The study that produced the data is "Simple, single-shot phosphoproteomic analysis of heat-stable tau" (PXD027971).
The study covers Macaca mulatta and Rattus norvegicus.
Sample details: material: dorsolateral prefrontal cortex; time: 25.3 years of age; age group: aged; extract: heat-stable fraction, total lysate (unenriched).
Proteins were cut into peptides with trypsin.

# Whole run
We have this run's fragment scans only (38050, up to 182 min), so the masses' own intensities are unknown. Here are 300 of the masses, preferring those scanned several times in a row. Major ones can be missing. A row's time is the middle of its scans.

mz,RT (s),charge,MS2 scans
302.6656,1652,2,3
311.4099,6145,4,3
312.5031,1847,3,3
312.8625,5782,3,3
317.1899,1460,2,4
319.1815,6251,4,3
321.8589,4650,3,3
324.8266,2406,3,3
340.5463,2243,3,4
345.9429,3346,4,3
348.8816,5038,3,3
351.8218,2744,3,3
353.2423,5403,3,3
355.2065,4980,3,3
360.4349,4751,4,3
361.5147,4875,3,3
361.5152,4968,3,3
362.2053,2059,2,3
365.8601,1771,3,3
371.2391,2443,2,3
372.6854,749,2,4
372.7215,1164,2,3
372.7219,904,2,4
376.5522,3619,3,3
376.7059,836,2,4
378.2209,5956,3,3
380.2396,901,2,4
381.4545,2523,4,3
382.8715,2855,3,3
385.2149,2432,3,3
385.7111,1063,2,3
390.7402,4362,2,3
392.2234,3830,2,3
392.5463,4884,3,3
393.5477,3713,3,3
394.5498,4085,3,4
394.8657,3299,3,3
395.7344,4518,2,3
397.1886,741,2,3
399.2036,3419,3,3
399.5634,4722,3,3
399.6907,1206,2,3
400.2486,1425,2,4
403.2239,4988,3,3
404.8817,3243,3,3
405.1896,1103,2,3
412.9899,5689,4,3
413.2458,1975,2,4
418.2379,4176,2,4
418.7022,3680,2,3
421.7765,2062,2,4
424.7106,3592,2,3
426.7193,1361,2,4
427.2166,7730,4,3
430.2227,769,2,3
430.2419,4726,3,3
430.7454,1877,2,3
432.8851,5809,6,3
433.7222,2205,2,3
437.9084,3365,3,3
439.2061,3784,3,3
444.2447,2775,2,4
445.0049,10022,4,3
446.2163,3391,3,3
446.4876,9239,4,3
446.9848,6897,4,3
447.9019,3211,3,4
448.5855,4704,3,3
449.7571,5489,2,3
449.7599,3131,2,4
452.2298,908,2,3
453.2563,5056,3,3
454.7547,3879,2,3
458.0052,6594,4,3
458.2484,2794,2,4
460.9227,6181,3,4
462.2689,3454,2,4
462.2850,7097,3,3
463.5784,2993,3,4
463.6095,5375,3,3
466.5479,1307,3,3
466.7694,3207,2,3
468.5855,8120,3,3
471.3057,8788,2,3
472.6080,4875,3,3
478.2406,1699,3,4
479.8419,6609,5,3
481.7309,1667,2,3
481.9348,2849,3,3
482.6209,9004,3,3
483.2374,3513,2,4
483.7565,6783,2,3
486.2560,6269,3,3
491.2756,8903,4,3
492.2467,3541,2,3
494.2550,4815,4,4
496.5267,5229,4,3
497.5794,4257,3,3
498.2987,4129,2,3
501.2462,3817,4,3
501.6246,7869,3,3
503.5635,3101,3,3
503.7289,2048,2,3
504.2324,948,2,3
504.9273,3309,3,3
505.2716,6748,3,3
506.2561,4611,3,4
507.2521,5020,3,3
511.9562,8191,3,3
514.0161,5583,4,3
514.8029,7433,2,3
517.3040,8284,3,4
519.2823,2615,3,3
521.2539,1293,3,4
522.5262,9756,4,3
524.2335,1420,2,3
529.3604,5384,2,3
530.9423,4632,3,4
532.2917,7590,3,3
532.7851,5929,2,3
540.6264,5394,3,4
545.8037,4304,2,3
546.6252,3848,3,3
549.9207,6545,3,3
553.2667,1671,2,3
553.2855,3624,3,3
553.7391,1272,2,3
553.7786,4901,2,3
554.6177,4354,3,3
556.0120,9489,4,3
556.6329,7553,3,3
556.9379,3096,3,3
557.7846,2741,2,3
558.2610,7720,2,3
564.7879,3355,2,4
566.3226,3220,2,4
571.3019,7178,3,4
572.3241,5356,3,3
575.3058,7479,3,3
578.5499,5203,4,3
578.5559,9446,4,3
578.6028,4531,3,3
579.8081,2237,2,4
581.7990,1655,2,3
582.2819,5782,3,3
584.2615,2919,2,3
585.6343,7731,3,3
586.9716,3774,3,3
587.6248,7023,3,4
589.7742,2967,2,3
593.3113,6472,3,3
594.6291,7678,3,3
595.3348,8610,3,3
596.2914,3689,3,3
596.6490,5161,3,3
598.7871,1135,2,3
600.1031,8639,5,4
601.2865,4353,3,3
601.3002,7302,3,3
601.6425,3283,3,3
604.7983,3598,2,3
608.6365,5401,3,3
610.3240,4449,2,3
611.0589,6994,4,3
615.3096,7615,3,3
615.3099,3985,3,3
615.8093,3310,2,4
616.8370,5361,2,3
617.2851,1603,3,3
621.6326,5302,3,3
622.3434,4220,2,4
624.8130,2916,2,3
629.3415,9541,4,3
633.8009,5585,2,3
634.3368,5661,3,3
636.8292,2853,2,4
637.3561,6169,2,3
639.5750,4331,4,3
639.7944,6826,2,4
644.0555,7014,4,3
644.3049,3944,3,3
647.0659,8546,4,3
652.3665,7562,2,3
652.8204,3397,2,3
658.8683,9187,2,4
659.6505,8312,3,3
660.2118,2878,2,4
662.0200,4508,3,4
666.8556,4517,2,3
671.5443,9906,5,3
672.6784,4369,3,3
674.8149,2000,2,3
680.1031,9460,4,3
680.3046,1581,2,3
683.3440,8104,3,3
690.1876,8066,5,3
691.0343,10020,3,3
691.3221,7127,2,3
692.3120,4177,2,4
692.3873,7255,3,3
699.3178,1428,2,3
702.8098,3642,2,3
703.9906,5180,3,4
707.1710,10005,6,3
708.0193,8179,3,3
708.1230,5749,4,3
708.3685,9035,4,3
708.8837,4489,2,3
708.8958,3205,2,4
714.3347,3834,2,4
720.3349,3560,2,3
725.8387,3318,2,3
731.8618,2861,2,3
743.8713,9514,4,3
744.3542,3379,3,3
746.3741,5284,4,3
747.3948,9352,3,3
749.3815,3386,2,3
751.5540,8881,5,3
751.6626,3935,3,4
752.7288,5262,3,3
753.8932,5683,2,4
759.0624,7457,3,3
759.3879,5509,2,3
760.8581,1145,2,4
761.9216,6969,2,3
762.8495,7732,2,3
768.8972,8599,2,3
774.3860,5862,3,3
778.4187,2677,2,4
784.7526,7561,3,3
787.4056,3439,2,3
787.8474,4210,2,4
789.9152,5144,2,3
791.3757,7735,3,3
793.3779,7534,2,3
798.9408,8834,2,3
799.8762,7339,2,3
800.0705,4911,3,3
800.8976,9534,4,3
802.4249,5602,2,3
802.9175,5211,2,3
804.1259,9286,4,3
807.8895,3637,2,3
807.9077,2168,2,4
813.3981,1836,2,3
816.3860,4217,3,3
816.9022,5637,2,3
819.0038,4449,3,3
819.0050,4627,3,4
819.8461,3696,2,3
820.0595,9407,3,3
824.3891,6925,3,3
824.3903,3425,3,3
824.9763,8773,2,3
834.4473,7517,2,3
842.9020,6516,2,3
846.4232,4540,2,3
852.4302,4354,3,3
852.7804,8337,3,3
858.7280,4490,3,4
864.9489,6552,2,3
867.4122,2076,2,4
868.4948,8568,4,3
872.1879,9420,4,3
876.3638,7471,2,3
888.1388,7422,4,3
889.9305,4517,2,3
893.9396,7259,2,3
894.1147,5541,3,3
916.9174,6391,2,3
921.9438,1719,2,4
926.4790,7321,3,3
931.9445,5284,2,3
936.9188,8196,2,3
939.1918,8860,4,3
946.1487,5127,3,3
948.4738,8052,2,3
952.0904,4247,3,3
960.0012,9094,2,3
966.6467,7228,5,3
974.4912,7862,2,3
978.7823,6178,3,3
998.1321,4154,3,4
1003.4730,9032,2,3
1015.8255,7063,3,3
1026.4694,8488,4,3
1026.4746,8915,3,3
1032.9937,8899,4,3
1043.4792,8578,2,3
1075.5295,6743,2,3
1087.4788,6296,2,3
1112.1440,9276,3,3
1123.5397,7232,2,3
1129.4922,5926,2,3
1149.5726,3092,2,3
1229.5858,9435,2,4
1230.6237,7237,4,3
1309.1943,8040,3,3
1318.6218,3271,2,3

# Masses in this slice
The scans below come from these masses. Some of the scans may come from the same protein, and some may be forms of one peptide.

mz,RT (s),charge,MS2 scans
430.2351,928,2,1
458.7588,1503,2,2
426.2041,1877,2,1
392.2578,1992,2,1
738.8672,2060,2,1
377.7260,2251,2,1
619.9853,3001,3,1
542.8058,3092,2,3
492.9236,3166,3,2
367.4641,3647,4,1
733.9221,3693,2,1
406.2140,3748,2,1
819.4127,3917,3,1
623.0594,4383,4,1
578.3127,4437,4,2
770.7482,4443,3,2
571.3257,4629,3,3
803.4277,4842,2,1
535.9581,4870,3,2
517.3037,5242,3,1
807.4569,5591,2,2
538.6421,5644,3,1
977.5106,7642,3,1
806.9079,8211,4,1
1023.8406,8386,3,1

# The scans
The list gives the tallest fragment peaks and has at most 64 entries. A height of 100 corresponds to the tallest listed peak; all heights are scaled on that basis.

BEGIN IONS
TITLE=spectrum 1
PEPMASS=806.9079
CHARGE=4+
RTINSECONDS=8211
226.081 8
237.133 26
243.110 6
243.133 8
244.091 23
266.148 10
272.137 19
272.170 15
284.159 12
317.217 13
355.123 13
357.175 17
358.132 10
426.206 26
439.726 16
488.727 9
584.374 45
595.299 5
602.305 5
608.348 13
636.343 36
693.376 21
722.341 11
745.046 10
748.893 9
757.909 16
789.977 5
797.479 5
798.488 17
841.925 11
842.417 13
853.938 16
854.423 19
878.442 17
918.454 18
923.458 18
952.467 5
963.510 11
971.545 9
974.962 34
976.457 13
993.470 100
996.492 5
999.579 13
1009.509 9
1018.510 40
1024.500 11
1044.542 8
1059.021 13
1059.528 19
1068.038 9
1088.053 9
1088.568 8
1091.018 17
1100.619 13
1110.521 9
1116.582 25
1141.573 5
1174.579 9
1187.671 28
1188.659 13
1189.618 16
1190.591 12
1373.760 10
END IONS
Peptide: RDPGPLGNADPVSLESMDSVSTGKTEPGLLGK
Estimated probability: 0.99
Not ruled out: none in contention
Source protein: G protein regulated inducer of neurite outgrowth 1 (GPRIN1, F6Z5B6)
Peaks accounted for: 993.470 -> b10, 584.374 -> y6, 1018.510 -> y20++, 636.343 -> b6, 1187.671 -> y12, 426.206 -> b4, 1116.582 -> y22++, 272.137 -> b2, 1059.528 -> y21-NH3++, 918.454 -> y18++, 878.442 -> b9, 439.726 -> b9++, 853.938 -> y17++, 608.348 -> a6, 317.217 -> y3, 1100.619 -> y11, 999.579 -> y10, 284.159 -> int PVS, 266.148 -> int PVS-H2O, 358.132 -> int GNAD, 1373.760 -> y14, 1068.038 -> y21++, 488.727 -> b10-NH3++, 1009.509 -> y20-H2O++, 243.133 -> int LE, 243.110 -> int GNA, 595.299 -> b12++

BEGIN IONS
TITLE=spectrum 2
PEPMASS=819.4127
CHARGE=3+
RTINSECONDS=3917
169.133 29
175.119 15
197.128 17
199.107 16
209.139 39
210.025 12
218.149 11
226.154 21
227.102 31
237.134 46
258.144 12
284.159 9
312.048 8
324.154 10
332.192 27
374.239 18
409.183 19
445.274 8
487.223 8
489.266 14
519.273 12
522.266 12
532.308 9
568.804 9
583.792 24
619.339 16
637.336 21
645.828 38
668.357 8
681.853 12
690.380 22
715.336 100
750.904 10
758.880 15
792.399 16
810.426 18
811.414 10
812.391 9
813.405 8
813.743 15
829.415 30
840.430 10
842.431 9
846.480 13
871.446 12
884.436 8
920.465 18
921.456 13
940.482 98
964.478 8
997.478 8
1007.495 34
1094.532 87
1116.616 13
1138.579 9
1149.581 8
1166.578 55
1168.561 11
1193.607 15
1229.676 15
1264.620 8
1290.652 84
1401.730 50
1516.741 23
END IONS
Peptide: GSEGRVEPKPEPVSSTEASSLGQK
Estimated probability: 0.99
Not ruled out: none in contention
Source protein: G protein regulated inducer of neurite outgrowth 1 (GPRIN1, F6Z5B6)
Peaks accounted for: 715.336 -> b7, 940.482 -> b9, 1094.532 -> y11, 1290.652 -> y13, 1166.578 -> b11, 645.828 -> y13++, 1007.495 -> y10, 227.102 -> int EP, 169.133 -> int PV-CO, 332.192 -> y3, 583.792 -> b11++, 1516.741 -> y15, 690.380 -> y7, 226.154 -> int PK, 920.465 -> y9, 197.128 -> int PV, 199.107 -> int EP-CO, 619.339 -> y6, 758.880 -> y15++, 813.743 -> precursor-NH3+++, 1193.607 -> y12, 681.853 -> b13++, 258.144 -> y2-NH3, 871.446 -> y17++, 519.273 -> b10++, 324.154 -> int PEP, 812.391 -> b8, 1138.579 -> a11, 532.308 -> y5, 284.159 -> int PVS, 813.405 -> precursor-H2O+++, 487.223 -> b5, 997.478 -> b20-H2O++, 445.274 -> y4
Further peaks fit a co-eluting peptide: HVGDLGNVTAGKDGVAK (2+), giving 218.149 -> y2, 237.134 -> b2, 374.239 -> y4, 409.183 -> b4, 489.266 -> y5, 522.266 -> b5, 792.399 -> b8, 964.478 -> b10, 1229.676 -> y13, 1264.620 -> b13, 1401.730 -> y15

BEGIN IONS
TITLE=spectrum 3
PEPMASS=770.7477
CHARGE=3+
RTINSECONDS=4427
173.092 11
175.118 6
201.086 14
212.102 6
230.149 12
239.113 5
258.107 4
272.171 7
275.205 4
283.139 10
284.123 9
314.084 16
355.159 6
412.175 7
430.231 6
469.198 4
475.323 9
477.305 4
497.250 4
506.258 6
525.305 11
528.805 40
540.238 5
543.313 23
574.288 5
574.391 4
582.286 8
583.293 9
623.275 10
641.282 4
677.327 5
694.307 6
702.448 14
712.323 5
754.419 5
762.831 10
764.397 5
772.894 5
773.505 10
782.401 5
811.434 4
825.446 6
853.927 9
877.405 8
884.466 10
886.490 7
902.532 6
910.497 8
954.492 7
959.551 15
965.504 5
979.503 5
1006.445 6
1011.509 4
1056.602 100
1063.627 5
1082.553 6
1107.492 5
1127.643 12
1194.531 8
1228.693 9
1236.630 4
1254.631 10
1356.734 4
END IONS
Peptide: AETKLPGQEGATAPGEAGAVSLKK
Estimated probability: 0.99
Not ruled out: none in contention
Source protein: G protein regulated inducer of neurite outgrowth 1 (GPRIN1, F6Z5B6)
Peaks accounted for: 1056.602 -> y11, 528.805 -> y11++, 543.313 -> b5, 959.551 -> y10, 201.086 -> b2, 702.448 -> y7, 1127.643 -> y12, 230.149 -> int TK, 173.092 -> a2, 525.305 -> b5-H2O, 884.466 -> y19++, 1254.631 -> b13, 283.139 -> int PGQ, 475.323 -> y4, 1228.693 -> y13, 583.293 -> b12-H2O++, 284.123 -> b3-H2O, 954.492 -> b9, 825.446 -> b8, 355.159 -> int APGE, 902.532 -> y9, 506.258 -> b10++, 430.231 -> b4, 1082.553 -> b11, 540.238 -> int PGQEGA, 497.250 -> b10-H2O++, 1011.509 -> b10, 1356.734 -> y15, 1236.630 -> b13-H2O, 275.205 -> y2, 258.107 -> int QE, 574.391 -> y5

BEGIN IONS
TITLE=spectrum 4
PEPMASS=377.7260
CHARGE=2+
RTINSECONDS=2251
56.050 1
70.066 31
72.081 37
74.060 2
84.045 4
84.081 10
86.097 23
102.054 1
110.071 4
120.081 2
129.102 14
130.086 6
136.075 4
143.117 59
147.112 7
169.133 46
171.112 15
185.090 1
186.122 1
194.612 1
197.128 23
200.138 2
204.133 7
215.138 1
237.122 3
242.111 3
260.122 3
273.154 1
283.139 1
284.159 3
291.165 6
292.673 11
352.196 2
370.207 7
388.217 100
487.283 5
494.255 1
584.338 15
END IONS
Peptide: AVPVPSGK
Estimated probability: 0.99
Not ruled out: none in contention
Source protein: G protein regulated inducer of neurite outgrowth 1 (GPRIN1, F6Z5B6)
Peaks accounted for: 388.217 -> y4, 143.117 -> a2, 169.133 -> int VP-CO, 72.081 -> V immonium, 70.066 -> P immonium, 197.128 -> int VP, 584.338 -> y6, 171.112 -> b2, 129.102 -> y1-H2O, 292.673 -> y6++, 84.081 -> K-NH3 immonium, 204.133 -> y2, 370.207 -> y4-H2O, 147.112 -> y1, 291.165 -> y3, 130.086 -> y1-NH3, 487.283 -> y5, 284.159 -> y6-NH3++, 242.111 -> int PSG, 186.122 -> y2-H2O, 185.090 -> int PS, 273.154 -> y3-H2O, 194.612 -> y4++

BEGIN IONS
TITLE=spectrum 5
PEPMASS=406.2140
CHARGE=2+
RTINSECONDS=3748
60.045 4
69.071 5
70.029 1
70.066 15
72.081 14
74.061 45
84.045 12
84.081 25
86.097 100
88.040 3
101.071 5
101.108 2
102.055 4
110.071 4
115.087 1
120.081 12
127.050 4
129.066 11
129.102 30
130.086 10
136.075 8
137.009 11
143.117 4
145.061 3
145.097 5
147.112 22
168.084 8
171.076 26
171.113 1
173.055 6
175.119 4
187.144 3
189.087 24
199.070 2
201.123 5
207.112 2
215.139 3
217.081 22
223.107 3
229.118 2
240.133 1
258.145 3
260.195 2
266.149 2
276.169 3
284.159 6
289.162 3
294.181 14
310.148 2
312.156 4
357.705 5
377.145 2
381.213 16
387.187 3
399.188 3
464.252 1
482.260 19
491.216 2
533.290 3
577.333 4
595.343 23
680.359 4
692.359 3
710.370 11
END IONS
Peptide: TDLTSFK
Estimated probability: 0.99
Not ruled out: none in contention
Source protein: G protein regulated inducer of neurite outgrowth 1 (GPRIN1, F6Z5B6)
Peaks accounted for: 86.097 -> L/I immonium, 74.061 -> a1, 129.102 -> y1-H2O, 84.081 -> K-NH3 immonium, 189.087 -> a2, 595.343 -> y5, 217.081 -> b2, 147.112 -> y1, 482.260 -> y4, 381.213 -> y3, 294.181 -> y2, 120.081 -> F immonium, 710.370 -> y6, 130.086 -> y1-NH3, 201.123 -> int DL-CO, 60.045 -> S immonium, 312.156 -> b3-H2O, 577.333 -> y5-H2O, 276.169 -> y2-H2O, 215.139 -> int LT, 88.040 -> D immonium, 692.359 -> y6-H2O, 187.144 -> int LT-CO, 199.070 -> b2-H2O, 229.118 -> int DL, 101.108 -> K immonium, 464.252 -> y4-H2O

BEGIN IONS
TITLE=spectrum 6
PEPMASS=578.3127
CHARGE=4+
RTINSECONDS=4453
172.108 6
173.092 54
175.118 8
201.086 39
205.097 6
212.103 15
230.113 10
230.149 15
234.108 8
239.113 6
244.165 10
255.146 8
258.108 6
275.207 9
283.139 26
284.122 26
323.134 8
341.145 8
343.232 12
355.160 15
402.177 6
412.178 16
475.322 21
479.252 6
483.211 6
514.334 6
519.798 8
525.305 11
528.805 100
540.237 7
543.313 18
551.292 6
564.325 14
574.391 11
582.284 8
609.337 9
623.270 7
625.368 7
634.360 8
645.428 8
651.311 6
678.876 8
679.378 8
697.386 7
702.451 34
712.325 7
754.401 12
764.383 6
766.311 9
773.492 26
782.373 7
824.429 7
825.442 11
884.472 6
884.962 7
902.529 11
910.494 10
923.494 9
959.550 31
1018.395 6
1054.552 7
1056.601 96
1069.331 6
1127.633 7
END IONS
The same neutral mass as scan 3, at another charge and at about the same time. The peaks in common include that scan's y4, y5, y7, y9, y10, y11, y11++ and y12.
Peptide: AETKLPGQEGATAPGEAGAVSLKK
Estimated probability: 0.99
Not ruled out: none in contention
Source protein: G protein regulated inducer of neurite outgrowth 1 (GPRIN1, F6Z5B6)
Peaks accounted for: 528.805 -> y11++, 1056.601 -> y11, 173.092 -> a2, 201.086 -> b2, 702.451 -> y7, 959.550 -> y10, 283.139 -> int PGQ, 773.492 -> y8, 284.122 -> b3-H2O, 475.322 -> y4, 543.313 -> b5, 355.160 -> int APGE, 230.149 -> int TK, 212.103 -> int GAT-H2O, 564.325 -> y12++, 343.232 -> int TKL, 825.442 -> b8, 574.391 -> y5, 525.305 -> b5-H2O, 902.529 -> y9, 230.113 -> int GAT, 275.207 -> y2, 679.378 -> b7-H2O, 678.876 -> y15++, 645.428 -> y6, 519.798 -> y11-H2O++, 1127.633 -> y12, 697.386 -> b7, 540.237 -> int PGQEGA, 258.108 -> int QE

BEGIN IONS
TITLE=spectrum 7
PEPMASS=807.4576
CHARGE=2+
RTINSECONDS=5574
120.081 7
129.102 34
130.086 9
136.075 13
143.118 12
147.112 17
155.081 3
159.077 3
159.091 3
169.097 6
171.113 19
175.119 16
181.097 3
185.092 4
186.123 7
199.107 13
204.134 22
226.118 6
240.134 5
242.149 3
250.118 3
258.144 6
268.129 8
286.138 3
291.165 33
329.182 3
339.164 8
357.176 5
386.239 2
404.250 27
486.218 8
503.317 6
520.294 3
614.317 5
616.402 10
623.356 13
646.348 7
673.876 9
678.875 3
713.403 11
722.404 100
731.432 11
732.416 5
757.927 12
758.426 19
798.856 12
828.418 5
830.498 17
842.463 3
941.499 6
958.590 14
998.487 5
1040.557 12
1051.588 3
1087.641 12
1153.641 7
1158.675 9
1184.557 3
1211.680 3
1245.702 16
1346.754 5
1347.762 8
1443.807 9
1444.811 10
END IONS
Peptide: VAPTSAEKVDLVLSGK
Estimated probability: 0.99
Not ruled out: none in contention
Source protein: G protein regulated inducer of neurite outgrowth 1 (GPRIN1, F6Z5B6)
Peaks accounted for: 722.404 -> y14++, 129.102 -> y1-H2O, 291.165 -> y3, 404.250 -> y4, 204.134 -> y2, 758.426 -> y15++ 13C, 171.113 -> b2, 147.112 -> y1, 830.498 -> y8, 1245.702 -> y12, 958.590 -> y9, 623.356 -> y12++, 199.107 -> int PT, 143.118 -> a2, 1087.641 -> y10, 757.927 -> y15++, 713.403 -> y14-H2O++, 731.432 -> y7, 1444.811 -> y14 13C, 616.402 -> y6, 673.876 -> y13++, 1158.675 -> y11, 130.086 -> y1-NH3, 1443.807 -> y14, 268.129 -> int PTS-H2O, 1347.762 -> y13 13C, 486.218 -> int PTSAE, 186.123 -> y2-H2O, 258.144 -> int EK, 503.317 -> y5, 169.097 -> int AP, 1346.754 -> y13, 614.317 -> int PTSAEK, 240.134 -> int EK-H2O, 357.176 -> int APTS, 286.138 -> int PTS, 329.182 -> int AEK, 159.077 -> int SA, 181.097 -> int PT-H2O, 386.239 -> y4-H2O

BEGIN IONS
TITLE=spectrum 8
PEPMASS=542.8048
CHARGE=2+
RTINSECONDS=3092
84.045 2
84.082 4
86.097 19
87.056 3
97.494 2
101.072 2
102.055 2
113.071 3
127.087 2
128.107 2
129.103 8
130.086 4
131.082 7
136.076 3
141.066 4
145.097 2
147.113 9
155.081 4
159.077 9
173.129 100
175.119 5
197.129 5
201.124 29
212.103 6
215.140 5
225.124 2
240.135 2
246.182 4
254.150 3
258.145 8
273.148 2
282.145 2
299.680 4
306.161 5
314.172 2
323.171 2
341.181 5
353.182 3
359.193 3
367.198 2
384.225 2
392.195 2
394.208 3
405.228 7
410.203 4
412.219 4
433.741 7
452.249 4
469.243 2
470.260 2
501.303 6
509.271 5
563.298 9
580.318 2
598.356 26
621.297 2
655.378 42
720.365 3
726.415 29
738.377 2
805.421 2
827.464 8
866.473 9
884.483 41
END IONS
Peptide: SLGTAGPPSAVK
Estimated probability: 0.99
Not ruled out: none in contention
Source protein: G protein regulated inducer of neurite outgrowth 1 (GPRIN1, F6Z5B6)
Peaks accounted for: 173.129 -> a2, 655.378 -> y7, 884.483 -> y10, 726.415 -> y8, 201.124 -> b2, 598.356 -> y6, 86.097 -> L/I immonium, 147.113 -> y1, 159.077 -> int GT, 866.473 -> y10-H2O, 258.145 -> b3, 827.464 -> y9, 129.103 -> y1-H2O, 405.228 -> y9-H2O++, 433.741 -> y10-H2O++, 131.082 -> int GT-CO, 501.303 -> y5, 341.181 -> b4-H2O, 412.219 -> b5-H2O, 452.249 -> int PPSAV, 299.680 -> y6++, 130.086 -> y1-NH3, 155.081 -> int GP, 84.082 -> K-NH3 immonium, 246.182 -> y2, 141.066 -> int GT-H2O, 359.193 -> b4, 353.182 -> int PPSA, 240.135 -> b3-H2O, 469.243 -> b6-H2O, 127.087 -> int GP-CO, 282.145 -> int PPS, 323.171 -> int AGPP

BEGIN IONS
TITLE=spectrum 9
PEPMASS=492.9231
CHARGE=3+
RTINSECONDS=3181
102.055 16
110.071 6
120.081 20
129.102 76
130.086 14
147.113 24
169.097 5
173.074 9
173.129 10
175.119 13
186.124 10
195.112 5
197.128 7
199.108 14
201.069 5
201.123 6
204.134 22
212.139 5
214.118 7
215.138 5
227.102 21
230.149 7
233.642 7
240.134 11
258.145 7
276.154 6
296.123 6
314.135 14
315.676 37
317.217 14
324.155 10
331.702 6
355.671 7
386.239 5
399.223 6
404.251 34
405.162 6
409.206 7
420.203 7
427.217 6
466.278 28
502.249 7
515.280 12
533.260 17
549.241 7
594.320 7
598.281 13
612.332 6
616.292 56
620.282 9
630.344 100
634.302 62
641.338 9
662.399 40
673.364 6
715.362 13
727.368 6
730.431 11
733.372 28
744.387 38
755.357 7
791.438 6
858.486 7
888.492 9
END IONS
Peptide: KTSSETVNPESLGK
Estimated probability: 0.99
Not ruled out: none in contention
Source protein: G protein regulated inducer of neurite outgrowth 1 (GPRIN1, F6Z5B6)
Peaks accounted for: 630.344 -> y6, 129.102 -> y1-H2O, 634.302 -> b6, 616.292 -> b6-H2O, 744.387 -> y7, 315.676 -> y6++, 404.251 -> y4, 733.372 -> b7, 147.113 -> y1, 204.134 -> y2, 227.102 -> int PE, 533.260 -> b5, 102.055 -> E immonium, 317.217 -> y3, 199.108 -> int PE-CO, 130.086 -> y1-NH3, 314.135 -> int PES, 715.362 -> b7-H2O, 515.280 -> y5-H2O, 173.129 -> int TV-CO, 186.124 -> y2-H2O, 258.145 -> y5-H2O++, 230.149 -> b2, 214.118 -> int VN, 201.123 -> int TV, 612.332 -> y6-H2O, 405.162 -> int TSSE, 727.368 -> y7-NH3, 427.217 -> int PESL, 296.123 -> int PES-H2O, 212.139 -> b2-H2O, 386.239 -> y4-H2O

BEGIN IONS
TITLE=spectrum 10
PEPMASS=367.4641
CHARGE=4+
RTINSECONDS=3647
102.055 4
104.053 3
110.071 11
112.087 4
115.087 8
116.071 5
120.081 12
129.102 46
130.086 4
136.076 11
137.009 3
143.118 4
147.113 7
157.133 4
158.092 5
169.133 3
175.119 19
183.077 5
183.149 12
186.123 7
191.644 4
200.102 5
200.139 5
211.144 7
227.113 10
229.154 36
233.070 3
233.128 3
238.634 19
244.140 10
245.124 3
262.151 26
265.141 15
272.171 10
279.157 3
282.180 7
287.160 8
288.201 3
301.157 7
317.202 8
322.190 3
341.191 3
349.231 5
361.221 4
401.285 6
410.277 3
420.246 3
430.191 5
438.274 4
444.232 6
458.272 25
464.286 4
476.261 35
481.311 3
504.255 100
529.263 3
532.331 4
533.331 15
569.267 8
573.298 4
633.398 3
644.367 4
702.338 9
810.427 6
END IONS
Peptide: AKPLAVGKEDPVSR
Estimated probability: 0.99
Not ruled out: none in contention
Source protein: G protein regulated inducer of neurite outgrowth 1 (GPRIN1, F6Z5B6)
Peaks accounted for: 262.151 -> y2, 458.272 -> y4, 175.119 -> y1, 244.140 -> y2-H2O, 702.338 -> y6, 282.180 -> b6-NH3++, 444.232 -> y8++, 430.191 -> int GKED, 200.139 -> b2, 158.092 -> y1-NH3, 573.298 -> y5, 438.274 -> int PLAVG, 112.087 -> R-NH3 immonium, 361.221 -> y3, 464.286 -> b5-NH3, 102.055 -> E immonium, 410.277 -> b4, 481.311 -> b5, 245.124 -> y2-NH3

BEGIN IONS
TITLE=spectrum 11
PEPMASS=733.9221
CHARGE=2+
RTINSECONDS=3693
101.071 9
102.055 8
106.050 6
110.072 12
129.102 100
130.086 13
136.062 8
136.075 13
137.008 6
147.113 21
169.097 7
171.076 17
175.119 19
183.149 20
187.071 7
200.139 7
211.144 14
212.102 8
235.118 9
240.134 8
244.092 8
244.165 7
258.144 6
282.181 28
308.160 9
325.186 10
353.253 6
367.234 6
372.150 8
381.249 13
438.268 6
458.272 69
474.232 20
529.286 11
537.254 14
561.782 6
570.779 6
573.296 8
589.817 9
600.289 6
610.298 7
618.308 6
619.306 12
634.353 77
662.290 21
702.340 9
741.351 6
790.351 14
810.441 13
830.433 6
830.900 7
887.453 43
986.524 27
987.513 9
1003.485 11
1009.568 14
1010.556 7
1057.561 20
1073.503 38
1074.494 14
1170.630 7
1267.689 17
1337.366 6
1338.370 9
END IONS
Same neutral mass as scan 10, at another charge. Shared peaks include scan 10's b2, y1, y4, y5 and y6.
Peptide: AKPLAVGKEDPVSR
Estimated probability: 0.99
Not ruled out: none in contention
Source protein: G protein regulated inducer of neurite outgrowth 1 (GPRIN1, F6Z5B6)
Peaks accounted for: 634.353 -> y12++, 458.272 -> y4, 887.453 -> y8, 282.181 -> int PLA, 986.524 -> y9, 1057.561 -> y10, 175.119 -> y1, 1267.689 -> y12, 1009.568 -> b10, 381.249 -> int PLAV, 529.286 -> y10++, 702.340 -> y6, 102.055 -> E immonium, 573.296 -> y5, 1170.630 -> y11, 200.139 -> b2, 830.433 -> y7, 438.268 -> int PLAVG

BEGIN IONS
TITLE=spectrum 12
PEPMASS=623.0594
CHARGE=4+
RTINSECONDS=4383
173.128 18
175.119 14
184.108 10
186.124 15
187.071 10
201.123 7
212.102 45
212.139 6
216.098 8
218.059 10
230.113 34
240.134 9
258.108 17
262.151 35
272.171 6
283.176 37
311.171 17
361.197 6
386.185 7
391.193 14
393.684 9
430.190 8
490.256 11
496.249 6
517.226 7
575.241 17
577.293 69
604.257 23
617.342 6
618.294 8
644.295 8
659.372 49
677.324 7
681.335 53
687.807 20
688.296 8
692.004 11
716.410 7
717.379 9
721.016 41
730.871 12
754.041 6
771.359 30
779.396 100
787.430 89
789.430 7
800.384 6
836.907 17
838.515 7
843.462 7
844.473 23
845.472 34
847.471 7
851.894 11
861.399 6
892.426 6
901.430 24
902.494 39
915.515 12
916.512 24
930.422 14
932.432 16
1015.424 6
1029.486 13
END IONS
Peptide: AGTVSSGKEDPVSSREDPISVESR
Estimated probability: 0.99
Not ruled out: none in contention
Source protein: G protein regulated inducer of neurite outgrowth 1 (GPRIN1, F6Z5B6)
Peaks accounted for: 779.396 -> y14++, 787.430 -> y7, 577.293 -> y5, 681.335 -> y12++, 212.102 -> b3-H2O, 721.016 -> y20+++, 262.151 -> y2, 230.113 -> b3, 901.430 -> y16++, 173.128 -> int TV-CO, 836.907 -> y15++, 311.171 -> b4-H2O, 932.432 -> b10, 186.124 -> int GK, 175.119 -> y1, 391.193 -> y3, 1029.486 -> b11, 730.871 -> y13++, 851.894 -> b17++, 692.004 -> y19+++, 430.190 -> int GKED, 201.123 -> int TV, 892.426 -> y16-H2O++, 754.041 -> y21+++, 800.384 -> b9-NH3

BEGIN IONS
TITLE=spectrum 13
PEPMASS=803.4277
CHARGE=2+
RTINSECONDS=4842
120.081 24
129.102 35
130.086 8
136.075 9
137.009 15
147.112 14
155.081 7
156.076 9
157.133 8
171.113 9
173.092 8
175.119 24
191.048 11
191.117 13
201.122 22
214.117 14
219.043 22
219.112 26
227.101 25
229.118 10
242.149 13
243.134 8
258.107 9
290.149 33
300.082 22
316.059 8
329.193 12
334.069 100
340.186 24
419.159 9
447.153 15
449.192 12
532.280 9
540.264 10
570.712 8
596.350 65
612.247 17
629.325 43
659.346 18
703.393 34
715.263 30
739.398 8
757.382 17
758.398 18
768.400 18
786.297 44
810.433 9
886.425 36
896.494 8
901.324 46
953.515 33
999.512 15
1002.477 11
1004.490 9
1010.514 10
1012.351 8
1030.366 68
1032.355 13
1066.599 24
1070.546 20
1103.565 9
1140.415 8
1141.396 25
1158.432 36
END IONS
Peptide: AEPEILGKGDPVAPGR
Estimated probability: 0.90
Not ruled out: none in contention
Source protein: G protein regulated inducer of neurite outgrowth 1 (GPRIN1, F6Z5B6)
Peaks accounted for: 596.350 -> y6, 703.393 -> y14++, 953.515 -> y10, 175.119 -> y1, 1066.599 -> y11, 768.400 -> y8, 329.193 -> y3, 1010.514 -> b10, 540.264 -> b5, 173.092 -> a2, 896.494 -> y9

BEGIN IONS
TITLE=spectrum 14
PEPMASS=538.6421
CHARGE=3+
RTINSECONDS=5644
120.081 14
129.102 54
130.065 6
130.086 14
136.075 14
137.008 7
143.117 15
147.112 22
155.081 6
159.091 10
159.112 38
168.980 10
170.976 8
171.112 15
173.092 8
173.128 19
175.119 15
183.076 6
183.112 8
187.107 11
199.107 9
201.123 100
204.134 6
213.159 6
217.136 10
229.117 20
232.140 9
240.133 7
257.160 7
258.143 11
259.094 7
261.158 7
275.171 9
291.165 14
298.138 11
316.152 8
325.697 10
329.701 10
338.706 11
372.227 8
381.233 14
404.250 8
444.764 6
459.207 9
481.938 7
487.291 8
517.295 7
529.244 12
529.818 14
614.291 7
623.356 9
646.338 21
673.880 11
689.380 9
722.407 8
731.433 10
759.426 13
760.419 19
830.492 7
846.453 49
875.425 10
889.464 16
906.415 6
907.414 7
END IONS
The same neutral mass as scan 7, in a different charge state. Shared peaks include scan 7's y2, y3, y4, y7, y8, y12++, y13++ and y14++.
Peptide: VAPTSAEKVDLVLSGK
Estimated probability: 0.99
Not ruled out: none in contention
Source protein: G protein regulated inducer of neurite outgrowth 1 (GPRIN1, F6Z5B6)
Peaks accounted for: 129.102 -> y1-H2O, 147.112 -> y1, 171.112 -> b2, 143.117 -> a2, 291.165 -> y3, 130.086 -> y1-NH3, 673.880 -> y13++, 187.107 -> y2-NH3, 731.433 -> y7, 623.356 -> y12++, 722.407 -> y14++, 404.250 -> y4, 830.492 -> y8, 481.938 -> y14+++, 204.134 -> y2
Further peaks fit a co-eluting peptide: DLSLEEIQK (2+), giving 229.117 -> b2, 275.171 -> y2, 316.152 -> b3, 517.295 -> y4, 646.338 -> y5, 759.426 -> y6, 846.453 -> y7

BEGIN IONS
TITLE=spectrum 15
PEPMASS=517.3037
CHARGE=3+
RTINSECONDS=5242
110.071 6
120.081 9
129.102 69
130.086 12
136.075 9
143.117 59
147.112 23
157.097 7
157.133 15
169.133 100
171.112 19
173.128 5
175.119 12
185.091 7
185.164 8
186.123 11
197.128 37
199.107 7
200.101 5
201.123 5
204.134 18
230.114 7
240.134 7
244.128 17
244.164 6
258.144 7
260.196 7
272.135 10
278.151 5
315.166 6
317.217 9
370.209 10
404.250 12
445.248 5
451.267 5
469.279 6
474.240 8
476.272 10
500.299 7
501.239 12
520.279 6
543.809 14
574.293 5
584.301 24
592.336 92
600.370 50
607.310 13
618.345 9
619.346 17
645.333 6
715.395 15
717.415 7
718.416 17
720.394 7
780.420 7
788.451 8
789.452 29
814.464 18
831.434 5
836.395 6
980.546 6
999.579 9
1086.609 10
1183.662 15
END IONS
Compared with scan 4, the neutral mass is about 795.45 Da heavier. The peaks in common include that scan's b2, y1 and y2. Moved by the same mass, divided by the ion's charge: that scan's y3 to 1086.609 (y11 here), y4 to 1183.662 (y12 here), y4++ to 592.336 (y12++ here).
Peptide: AVPVPSGKVDPVSLGK
Estimated probability: 0.99
Not ruled out: none in contention
Source protein: G protein regulated inducer of neurite outgrowth 1 (GPRIN1, F6Z5B6)
Peaks accounted for: 169.133 -> int VP-CO, 592.336 -> y12++, 129.102 -> y1-H2O, 143.117 -> a2, 600.370 -> y6, 197.128 -> int VP, 584.301 -> int PSGKVD, 147.112 -> y1, 171.112 -> b2, 204.134 -> y2, 814.464 -> y8, 718.416 -> b8-H2O, 1183.662 -> y12, 715.395 -> y7, 543.809 -> y11++, 130.086 -> y1-NH3, 404.250 -> y4, 186.123 -> y2-H2O, 370.209 -> int PSGK, 1086.609 -> y11, 999.579 -> y10, 317.217 -> y3, 157.097 -> int PS-CO, 240.134 -> int SLG-H2O, 258.144 -> int SLG, 185.091 -> int PS, 469.279 -> int PSGKV, 201.123 -> int SL, 173.128 -> int SL-CO

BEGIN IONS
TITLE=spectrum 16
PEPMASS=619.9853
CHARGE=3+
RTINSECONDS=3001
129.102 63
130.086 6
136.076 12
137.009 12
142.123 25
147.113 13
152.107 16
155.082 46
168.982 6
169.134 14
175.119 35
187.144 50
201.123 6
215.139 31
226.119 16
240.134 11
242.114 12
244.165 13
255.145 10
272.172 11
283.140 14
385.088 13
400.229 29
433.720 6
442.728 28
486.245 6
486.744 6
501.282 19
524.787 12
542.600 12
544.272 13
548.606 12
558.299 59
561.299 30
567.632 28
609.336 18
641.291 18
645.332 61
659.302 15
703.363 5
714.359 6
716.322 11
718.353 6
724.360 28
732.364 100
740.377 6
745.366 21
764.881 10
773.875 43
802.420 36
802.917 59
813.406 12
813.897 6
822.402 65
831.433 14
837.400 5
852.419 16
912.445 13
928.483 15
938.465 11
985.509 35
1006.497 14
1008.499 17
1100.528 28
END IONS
Peptide: LTPGSSSKN(deam)GPVSSGTGAPR
Estimated probability: 0.99
Not ruled out: none in contention
Source protein: G protein regulated inducer of neurite outgrowth 1 (GPRIN1, F6Z5B6)
Peaks accounted for: 732.364 -> y8, 822.402 -> y18++, 645.332 -> y7, 558.299 -> y6, 187.144 -> a2, 155.082 -> int PG, 773.875 -> y17++, 985.509 -> y11, 175.119 -> y1, 215.139 -> b2, 400.229 -> y4, 1100.528 -> y12, 745.366 -> y16++, 501.282 -> y5, 226.119 -> int GAP, 928.483 -> y10, 831.433 -> y9, 544.272 -> int PGSSSK, 912.445 -> b10-H2O, 548.606 -> y18+++, 242.114 -> int PGS, 272.172 -> y2, 255.145 -> y2-NH3, 813.897 -> y18-NH3++, 714.359 -> y8-H2O

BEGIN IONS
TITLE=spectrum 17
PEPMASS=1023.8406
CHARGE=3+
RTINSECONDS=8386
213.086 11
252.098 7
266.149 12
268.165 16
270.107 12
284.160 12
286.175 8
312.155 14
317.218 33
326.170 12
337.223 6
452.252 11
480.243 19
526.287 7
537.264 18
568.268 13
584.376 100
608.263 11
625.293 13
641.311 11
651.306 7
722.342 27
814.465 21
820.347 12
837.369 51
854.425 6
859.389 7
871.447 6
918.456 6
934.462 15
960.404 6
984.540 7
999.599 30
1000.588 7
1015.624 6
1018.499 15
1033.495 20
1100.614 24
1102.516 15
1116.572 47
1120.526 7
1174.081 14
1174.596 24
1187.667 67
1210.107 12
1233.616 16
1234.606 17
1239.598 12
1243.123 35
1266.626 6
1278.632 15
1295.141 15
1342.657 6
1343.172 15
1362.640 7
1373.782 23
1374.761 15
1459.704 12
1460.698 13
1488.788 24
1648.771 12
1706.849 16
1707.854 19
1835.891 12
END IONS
Peptide: DPGPLGNADPVSLESMDSVSTGKTEPGLLGK picked at isotope +1
Estimated probability: 0.90
Not ruled out: PDGPLGNADPVSLESMDSVSTGKTEPGLLGK picked at isotope +1 (confidence 0.10)
The peaks leave doubt about the order of one residue pair.
Source protein: G protein regulated inducer of neurite outgrowth 1 (GPRIN1, F6Z5B6)
Peaks accounted for, assuming the first: 584.376 -> y6, 1187.667 -> y12, 837.369 -> b9, 1116.572 -> y22++, 317.218 -> y3, 999.599 -> y10, 722.342 -> b8, 1488.788 -> y15, 1100.614 -> y11, 1373.782 -> y14, 814.465 -> y8, 1033.495 -> b11, 480.243 -> b5, 1707.854 -> y17 13C, 537.264 -> b6, 1706.849 -> y17, 268.165 -> int GPL, 1233.616 -> b13, 1295.141 -> y26++, 1343.172 -> y27-NH3++, 1018.499 -> y20++, 1102.516 -> b12-H2O, 312.155 -> int DPV, 1174.081 -> y23++, 568.268 -> int PLGNAD, 1835.891 -> y18, 266.149 -> int PVS-H2O, 284.160 -> int PVS, 270.107 -> b3, 820.347 -> b9-NH3, 213.086 -> b2, 452.252 -> a5, 252.098 -> b3-H2O, 651.306 -> b7, 526.287 -> int PVSLE, 1120.526 -> b12, 1362.640 -> b14, 1342.657 -> y27-H2O++, 918.456 -> y18++, 1266.626 -> y25++

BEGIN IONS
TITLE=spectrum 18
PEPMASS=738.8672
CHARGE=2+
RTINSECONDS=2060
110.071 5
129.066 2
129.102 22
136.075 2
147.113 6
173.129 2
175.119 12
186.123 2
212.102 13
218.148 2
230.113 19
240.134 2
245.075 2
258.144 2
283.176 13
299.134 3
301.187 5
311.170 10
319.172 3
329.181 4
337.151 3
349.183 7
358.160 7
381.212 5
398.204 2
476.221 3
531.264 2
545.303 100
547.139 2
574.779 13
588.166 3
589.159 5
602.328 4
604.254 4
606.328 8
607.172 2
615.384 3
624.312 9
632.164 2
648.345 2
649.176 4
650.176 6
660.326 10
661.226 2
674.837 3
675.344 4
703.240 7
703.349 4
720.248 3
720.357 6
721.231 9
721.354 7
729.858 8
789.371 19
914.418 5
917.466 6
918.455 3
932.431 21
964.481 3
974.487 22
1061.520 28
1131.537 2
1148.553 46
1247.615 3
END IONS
Against scan 12, this peptide measures about 1012.49 Da lighter. Recurring here: that scan's b3, b10 and y1.
Peptide: AGTVSSGKEDPVSSR
Estimated probability: 0.99
Not ruled out: none in contention
Source protein: G protein regulated inducer of neurite outgrowth 1 (GPRIN1, F6Z5B6)
Peaks accounted for: 545.303 -> y5, 1148.553 -> y11, 1061.520 -> y10, 974.487 -> y9, 932.431 -> b10, 230.113 -> b3, 789.371 -> y7, 574.779 -> y11++, 212.102 -> b3-H2O, 175.119 -> y1, 660.326 -> y6, 311.170 -> b4-H2O, 624.312 -> y12++, 729.858 -> precursor-H2O++, 349.183 -> y3, 917.466 -> y8, 301.187 -> a4, 914.418 -> b10-H2O, 329.181 -> b4, 675.344 -> y13++ 13C, 703.349 -> y14++, 674.837 -> y13++, 1247.615 -> y12, 531.264 -> y10++, 245.075 -> int ED, 240.134 -> int KE-H2O, 186.123 -> int GK, 258.144 -> int KE, 129.066 -> b2, 398.204 -> b5-H2O

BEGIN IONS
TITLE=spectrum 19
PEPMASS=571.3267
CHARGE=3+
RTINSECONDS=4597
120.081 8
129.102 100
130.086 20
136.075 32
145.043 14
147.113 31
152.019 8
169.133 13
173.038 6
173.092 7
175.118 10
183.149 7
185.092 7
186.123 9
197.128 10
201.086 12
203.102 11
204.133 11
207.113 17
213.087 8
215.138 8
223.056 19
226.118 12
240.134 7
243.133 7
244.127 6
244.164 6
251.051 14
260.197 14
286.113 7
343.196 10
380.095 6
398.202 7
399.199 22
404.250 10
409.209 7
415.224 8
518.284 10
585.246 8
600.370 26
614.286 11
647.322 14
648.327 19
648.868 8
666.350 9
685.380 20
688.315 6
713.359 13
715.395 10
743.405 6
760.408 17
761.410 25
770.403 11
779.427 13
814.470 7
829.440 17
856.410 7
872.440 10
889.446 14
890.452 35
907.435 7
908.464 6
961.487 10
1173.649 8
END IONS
Peptide: KVDPVSSGKVDPVSLGK
Estimated probability: 0.99
Not ruled out: none in contention
Source protein: G protein regulated inducer of neurite outgrowth 1 (GPRIN1, F6Z5B6)
Peaks accounted for: 129.102 -> y1-H2O, 147.113 -> y1, 600.370 -> y6, 685.380 -> y14++, 130.086 -> y1-NH3, 770.403 -> b8, 204.133 -> y2, 715.395 -> y7, 343.196 -> b3, 404.250 -> y4, 186.123 -> y2-H2O, 1173.649 -> y12, 814.470 -> y8

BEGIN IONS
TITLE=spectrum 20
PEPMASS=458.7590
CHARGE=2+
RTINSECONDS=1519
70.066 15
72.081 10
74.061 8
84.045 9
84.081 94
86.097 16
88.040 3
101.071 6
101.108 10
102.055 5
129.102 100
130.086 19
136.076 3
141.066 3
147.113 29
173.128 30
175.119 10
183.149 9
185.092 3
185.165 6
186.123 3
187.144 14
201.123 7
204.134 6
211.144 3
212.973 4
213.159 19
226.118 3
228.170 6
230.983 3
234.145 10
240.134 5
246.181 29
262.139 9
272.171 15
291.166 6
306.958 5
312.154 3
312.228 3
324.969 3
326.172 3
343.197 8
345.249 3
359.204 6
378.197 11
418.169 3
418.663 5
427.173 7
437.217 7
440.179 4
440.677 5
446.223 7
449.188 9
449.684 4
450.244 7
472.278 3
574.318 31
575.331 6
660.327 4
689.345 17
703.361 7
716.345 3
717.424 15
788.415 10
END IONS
Compared with scan 19, the neutral mass is about 795.45 Da lighter. Recurring here: scan 19's b3, y1 and y2. Moved by the same mass: scan 19's y12 to 378.197 (y4 here).
Peptide: KVDPVSSGK
Estimated probability: 0.99
Not ruled out: none in contention
Source protein: G protein regulated inducer of neurite outgrowth 1 (GPRIN1, F6Z5B6)
Peaks accounted for: 129.102 -> y1-H2O, 84.081 -> K-NH3 immonium, 574.318 -> y6, 147.113 -> y1, 130.086 -> y1-NH3, 689.345 -> y7, 70.066 -> P immonium, 378.197 -> y4, 788.415 -> y8, 101.108 -> a1, 72.081 -> V immonium, 343.197 -> b3, 450.244 -> precursor-NH3++, 204.134 -> y2, 291.166 -> y3, 228.170 -> b2, 88.040 -> D immonium, 326.172 -> b3-NH3, 186.123 -> y2-H2O, 211.144 -> b2-NH3, 312.154 -> int VDP

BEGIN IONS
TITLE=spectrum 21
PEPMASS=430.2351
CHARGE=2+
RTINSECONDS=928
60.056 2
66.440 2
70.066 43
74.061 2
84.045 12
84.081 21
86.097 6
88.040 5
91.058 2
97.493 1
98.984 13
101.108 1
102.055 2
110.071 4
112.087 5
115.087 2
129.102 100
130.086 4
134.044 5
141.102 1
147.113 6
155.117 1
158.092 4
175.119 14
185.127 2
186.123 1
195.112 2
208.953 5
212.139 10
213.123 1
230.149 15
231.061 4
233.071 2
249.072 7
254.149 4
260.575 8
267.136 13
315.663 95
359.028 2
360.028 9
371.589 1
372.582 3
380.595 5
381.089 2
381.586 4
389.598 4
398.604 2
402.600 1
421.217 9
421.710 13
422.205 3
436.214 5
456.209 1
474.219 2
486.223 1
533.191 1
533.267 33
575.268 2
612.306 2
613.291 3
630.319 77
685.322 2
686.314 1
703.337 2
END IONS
Peptide: TKPPSSSR
Estimated probability: 0.95
Not ruled out: none in contention
Source protein: G protein regulated inducer of neurite outgrowth 1 (GPRIN1, F6Z5B6)
Peaks accounted for: 315.663 -> y6++, 630.319 -> y6, 70.066 -> P immonium, 533.267 -> y5, 84.081 -> K-NH3 immonium, 230.149 -> b2, 175.119 -> y1, 267.136 -> y5++, 212.139 -> b2-H2O, 436.214 -> y4, 112.087 -> R-NH3 immonium, 158.092 -> y1-NH3, 613.291 -> y6-NH3, 612.306 -> y6-H2O, 74.061 -> a1, 195.112 -> int PP, 213.123 -> b2-NH3, 456.209 -> int PPSSS, 101.108 -> K immonium

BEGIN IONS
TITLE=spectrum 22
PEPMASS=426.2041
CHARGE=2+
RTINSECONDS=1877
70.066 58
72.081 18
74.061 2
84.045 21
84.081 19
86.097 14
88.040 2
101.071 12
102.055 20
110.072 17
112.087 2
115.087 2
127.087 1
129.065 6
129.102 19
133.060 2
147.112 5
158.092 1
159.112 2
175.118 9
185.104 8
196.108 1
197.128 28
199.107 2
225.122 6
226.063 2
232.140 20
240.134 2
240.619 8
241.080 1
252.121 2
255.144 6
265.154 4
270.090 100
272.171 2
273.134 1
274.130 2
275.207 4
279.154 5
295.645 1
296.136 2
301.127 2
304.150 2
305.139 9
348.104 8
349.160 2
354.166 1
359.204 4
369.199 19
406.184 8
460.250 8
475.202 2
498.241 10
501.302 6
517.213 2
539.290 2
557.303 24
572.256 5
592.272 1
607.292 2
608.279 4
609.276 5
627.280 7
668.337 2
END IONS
Peptide: (pyro)-QIEEHGR
Estimated probability: 0.99
Not ruled out: none in contention
Source protein: G protein regulated inducer of neurite outgrowth 1 (GPRIN1, F6Z5B6)
Peaks accounted for: 197.128 -> a2, 84.045 -> a1, 232.140 -> y2, 102.055 -> E immonium, 369.199 -> y3, 110.072 -> H immonium, 86.097 -> L/I immonium, 101.071 -> Q immonium, 498.241 -> y4, 175.118 -> y1, 305.139 -> y5-H2O++, 240.619 -> y4-H2O++, 627.280 -> y5, 225.122 -> b2, 609.276 -> y5-H2O, 112.087 -> R-NH3 immonium, 158.092 -> y1-NH3, 354.166 -> b3
Further peaks fit a co-eluting peptide: GPHGGPSQPTSPR (3+), giving 272.171 -> y2, 349.160 -> b4, 359.204 -> y3, 406.184 -> b5, 460.250 -> y4, 557.303 -> y5

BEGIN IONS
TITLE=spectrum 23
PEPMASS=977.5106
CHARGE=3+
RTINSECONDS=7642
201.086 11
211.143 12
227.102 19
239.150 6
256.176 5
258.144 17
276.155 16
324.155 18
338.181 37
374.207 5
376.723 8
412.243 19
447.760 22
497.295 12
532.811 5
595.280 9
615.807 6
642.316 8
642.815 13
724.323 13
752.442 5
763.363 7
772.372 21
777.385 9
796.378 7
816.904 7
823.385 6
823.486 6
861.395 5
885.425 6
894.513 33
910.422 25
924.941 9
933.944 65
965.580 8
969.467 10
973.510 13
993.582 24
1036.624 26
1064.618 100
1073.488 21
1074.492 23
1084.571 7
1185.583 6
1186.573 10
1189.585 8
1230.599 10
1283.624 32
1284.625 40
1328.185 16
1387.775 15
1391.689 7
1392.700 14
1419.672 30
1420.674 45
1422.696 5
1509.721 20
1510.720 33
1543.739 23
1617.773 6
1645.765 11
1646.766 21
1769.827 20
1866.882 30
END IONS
Peptide: VRPGSALAAAVAPPEPSEPVRDVSWDEK
Estimated probability: 0.90
Not ruled out: none in contention
Source protein: G protein regulated inducer of neurite outgrowth 1 (GPRIN1, F6Z5B6)
Peaks accounted for: 1064.618 -> b12, 933.944 -> y16++, 894.513 -> b10, 1866.882 -> y16, 1036.624 -> a12, 993.582 -> b11, 1543.739 -> y13, 447.760 -> b10++, 772.372 -> y13++, 1769.827 -> y15, 412.243 -> b9++, 227.102 -> int PE, 324.155 -> int PPE, 258.144 -> y2-H2O, 1328.185 -> b26++, 276.155 -> y2, 1387.775 -> b15, 1392.700 -> b27++, 497.295 -> b11++, 969.467 -> y17++, 1230.599 -> y10, 924.941 -> y16-H2O++, 376.723 -> b8++, 763.363 -> y6, 1084.571 -> b22++, 885.425 -> y15++, 239.150 -> b2-NH3, 823.486 -> b9, 615.807 -> y10++, 256.176 -> b2, 532.811 -> b12++, 752.442 -> b8
Further peaks fit a co-eluting peptide: AELSYRGPVSETEPEPLYSVEAADYR (3+), giving 201.086 -> b2, 338.181 -> y2, 595.280 -> y5, 724.323 -> y6, 777.385 -> b7, 910.422 -> y8, 973.510 -> b9, 1073.488 -> y9, 1186.573 -> y10, 1189.585 -> b11, 1283.624 -> y11, 1419.672 -> b13, 1509.721 -> y13, 1645.765 -> b15

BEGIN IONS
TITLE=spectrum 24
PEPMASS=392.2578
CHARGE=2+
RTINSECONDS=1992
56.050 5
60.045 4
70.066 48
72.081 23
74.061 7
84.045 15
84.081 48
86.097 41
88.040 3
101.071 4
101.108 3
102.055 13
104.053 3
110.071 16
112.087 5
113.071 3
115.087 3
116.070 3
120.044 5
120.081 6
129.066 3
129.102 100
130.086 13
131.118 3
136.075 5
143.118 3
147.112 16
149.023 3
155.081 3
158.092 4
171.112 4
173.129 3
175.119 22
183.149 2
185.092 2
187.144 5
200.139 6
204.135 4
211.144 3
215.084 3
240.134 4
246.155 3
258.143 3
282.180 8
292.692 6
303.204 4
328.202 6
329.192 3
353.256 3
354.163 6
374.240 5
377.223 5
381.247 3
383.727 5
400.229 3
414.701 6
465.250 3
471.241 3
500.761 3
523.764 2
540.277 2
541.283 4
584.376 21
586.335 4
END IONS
Compared with scan 11, this peptide measures about 683.33 Da lighter. Shared peaks include scan 11's b2. Moved by the same mass, divided by the ion's charge: that scan's y9 to 303.204 (y3 here), y10 to 374.240 (y4 here), y12++ to 292.692 (y6++ here).
Peptide: AKPLAVGK
Estimated probability: 0.70
Not ruled out: none in contention
Source protein: G protein regulated inducer of neurite outgrowth 1 (GPRIN1, F6Z5B6), if the peptide is right
Peaks accounted for: 129.102 -> y1-H2O, 84.081 -> K-NH3 immonium, 70.066 -> P immonium, 86.097 -> L/I immonium, 72.081 -> V immonium, 584.376 -> y6, 147.112 -> y1, 130.086 -> y1-NH3, 282.180 -> b6-NH3++, 200.139 -> b2, 292.692 -> y6++, 374.240 -> y4, 303.204 -> y3, 204.135 -> y2, 381.247 -> int PLAV, 101.108 -> K immonium

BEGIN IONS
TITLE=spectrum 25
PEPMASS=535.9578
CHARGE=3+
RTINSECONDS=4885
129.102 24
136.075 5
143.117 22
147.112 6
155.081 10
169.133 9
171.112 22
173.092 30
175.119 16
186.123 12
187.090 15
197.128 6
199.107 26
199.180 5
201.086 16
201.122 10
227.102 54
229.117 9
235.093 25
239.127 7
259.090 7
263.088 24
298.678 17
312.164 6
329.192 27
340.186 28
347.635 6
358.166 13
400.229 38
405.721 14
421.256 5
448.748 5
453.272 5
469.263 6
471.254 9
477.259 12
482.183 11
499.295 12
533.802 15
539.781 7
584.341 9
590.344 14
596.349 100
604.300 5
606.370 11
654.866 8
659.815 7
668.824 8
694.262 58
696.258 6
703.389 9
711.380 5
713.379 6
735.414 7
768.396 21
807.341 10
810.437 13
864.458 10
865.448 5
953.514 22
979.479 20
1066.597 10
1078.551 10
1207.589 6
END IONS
Same neutral mass as scan 13, in a different charge state. The peaks in common include scan 13's y1, y3, y6, y8, y10, y11 and y14++.
Peptide: AEPEILGKGDPVAPGR
Estimated probability: 0.99
Not ruled out: none in contention
Source protein: G protein regulated inducer of neurite outgrowth 1 (GPRIN1, F6Z5B6)
Peaks accounted for: 596.349 -> y6, 400.229 -> y4, 173.092 -> a2, 340.186 -> int PEI, 329.192 -> y3, 953.514 -> y10, 768.396 -> y8, 298.678 -> y6++, 175.119 -> y1, 201.086 -> b2, 533.802 -> y11++, 590.344 -> y12++, 477.259 -> y10++, 499.295 -> y5, 1066.597 -> y11, 703.389 -> y14++, 654.866 -> y13++, 312.164 -> y3-NH3, 469.263 -> y14+++, 453.272 -> int PEIL, 711.380 -> y7, 448.748 -> y9++

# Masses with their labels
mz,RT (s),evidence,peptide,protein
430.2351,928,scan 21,TKPPSSSR,GPRIN1
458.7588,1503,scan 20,KVDPVSSGK,GPRIN1
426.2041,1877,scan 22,(pyro)-QIEEHGR,GPRIN1
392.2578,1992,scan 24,AKPLAVGK (uncertain),"GPRIN1, if the peptide is right"
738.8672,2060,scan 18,AGTVSSGKEDPVSSR,GPRIN1
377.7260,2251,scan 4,AVPVPSGK,GPRIN1
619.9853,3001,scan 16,LTPGSSSKN(deam)GPVSSGTGAPR,GPRIN1
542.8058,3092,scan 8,SLGTAGPPSAVK,GPRIN1
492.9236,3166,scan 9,KTSSETVNPESLGK,GPRIN1
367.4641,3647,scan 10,AKPLAVGKEDPVSR,GPRIN1
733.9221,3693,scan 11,AKPLAVGKEDPVSR,GPRIN1
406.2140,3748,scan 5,TDLTSFK,GPRIN1
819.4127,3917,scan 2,GSEGRVEPKPEPVSSTEASSLGQK,GPRIN1
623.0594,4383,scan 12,AGTVSSGKEDPVSSREDPISVESR,GPRIN1
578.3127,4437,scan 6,AETKLPGQEGATAPGEAGAVSLKK,GPRIN1
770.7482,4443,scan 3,AETKLPGQEGATAPGEAGAVSLKK,GPRIN1
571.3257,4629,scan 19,KVDPVSSGKVDPVSLGK,GPRIN1
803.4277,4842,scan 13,AEPEILGKGDPVAPGR,GPRIN1
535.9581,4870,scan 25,AEPEILGKGDPVAPGR,GPRIN1
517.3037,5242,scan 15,AVPVPSGKVDPVSLGK,GPRIN1
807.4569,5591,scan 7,VAPTSAEKVDLVLSGK,GPRIN1
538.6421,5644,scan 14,VAPTSAEKVDLVLSGK,GPRIN1
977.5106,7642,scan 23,VRPGSALAAAVAPPEPSEPVRDVSWDEK,GPRIN1
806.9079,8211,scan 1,RDPGPLGNADPVSLESMDSVSTGKTEPGLLGK,GPRIN1
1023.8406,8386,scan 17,DPGPLGNADPVSLESMDSVSTGKTEPGLLGK picked at isotope +1,GPRIN1

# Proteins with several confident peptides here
- Scans 1, 2, 3, 4, 5, 6, 7, 8, 9, 10, 11, 12, 13, 14, 15, 16, 17, 18, 19, 20, 21, 22, 23 and 25: 20 peptides of G protein regulated inducer of neurite outgrowth 1 (GPRIN1, F6Z5B6). These scans cover residues 134-149, 222-289, 349-372, 397-434, 447-458, 491-504, 530-545, 586-609, 668-675, 693-716, 845-872 and 899-905 of its 962 residues. Scan 24 may belong here too.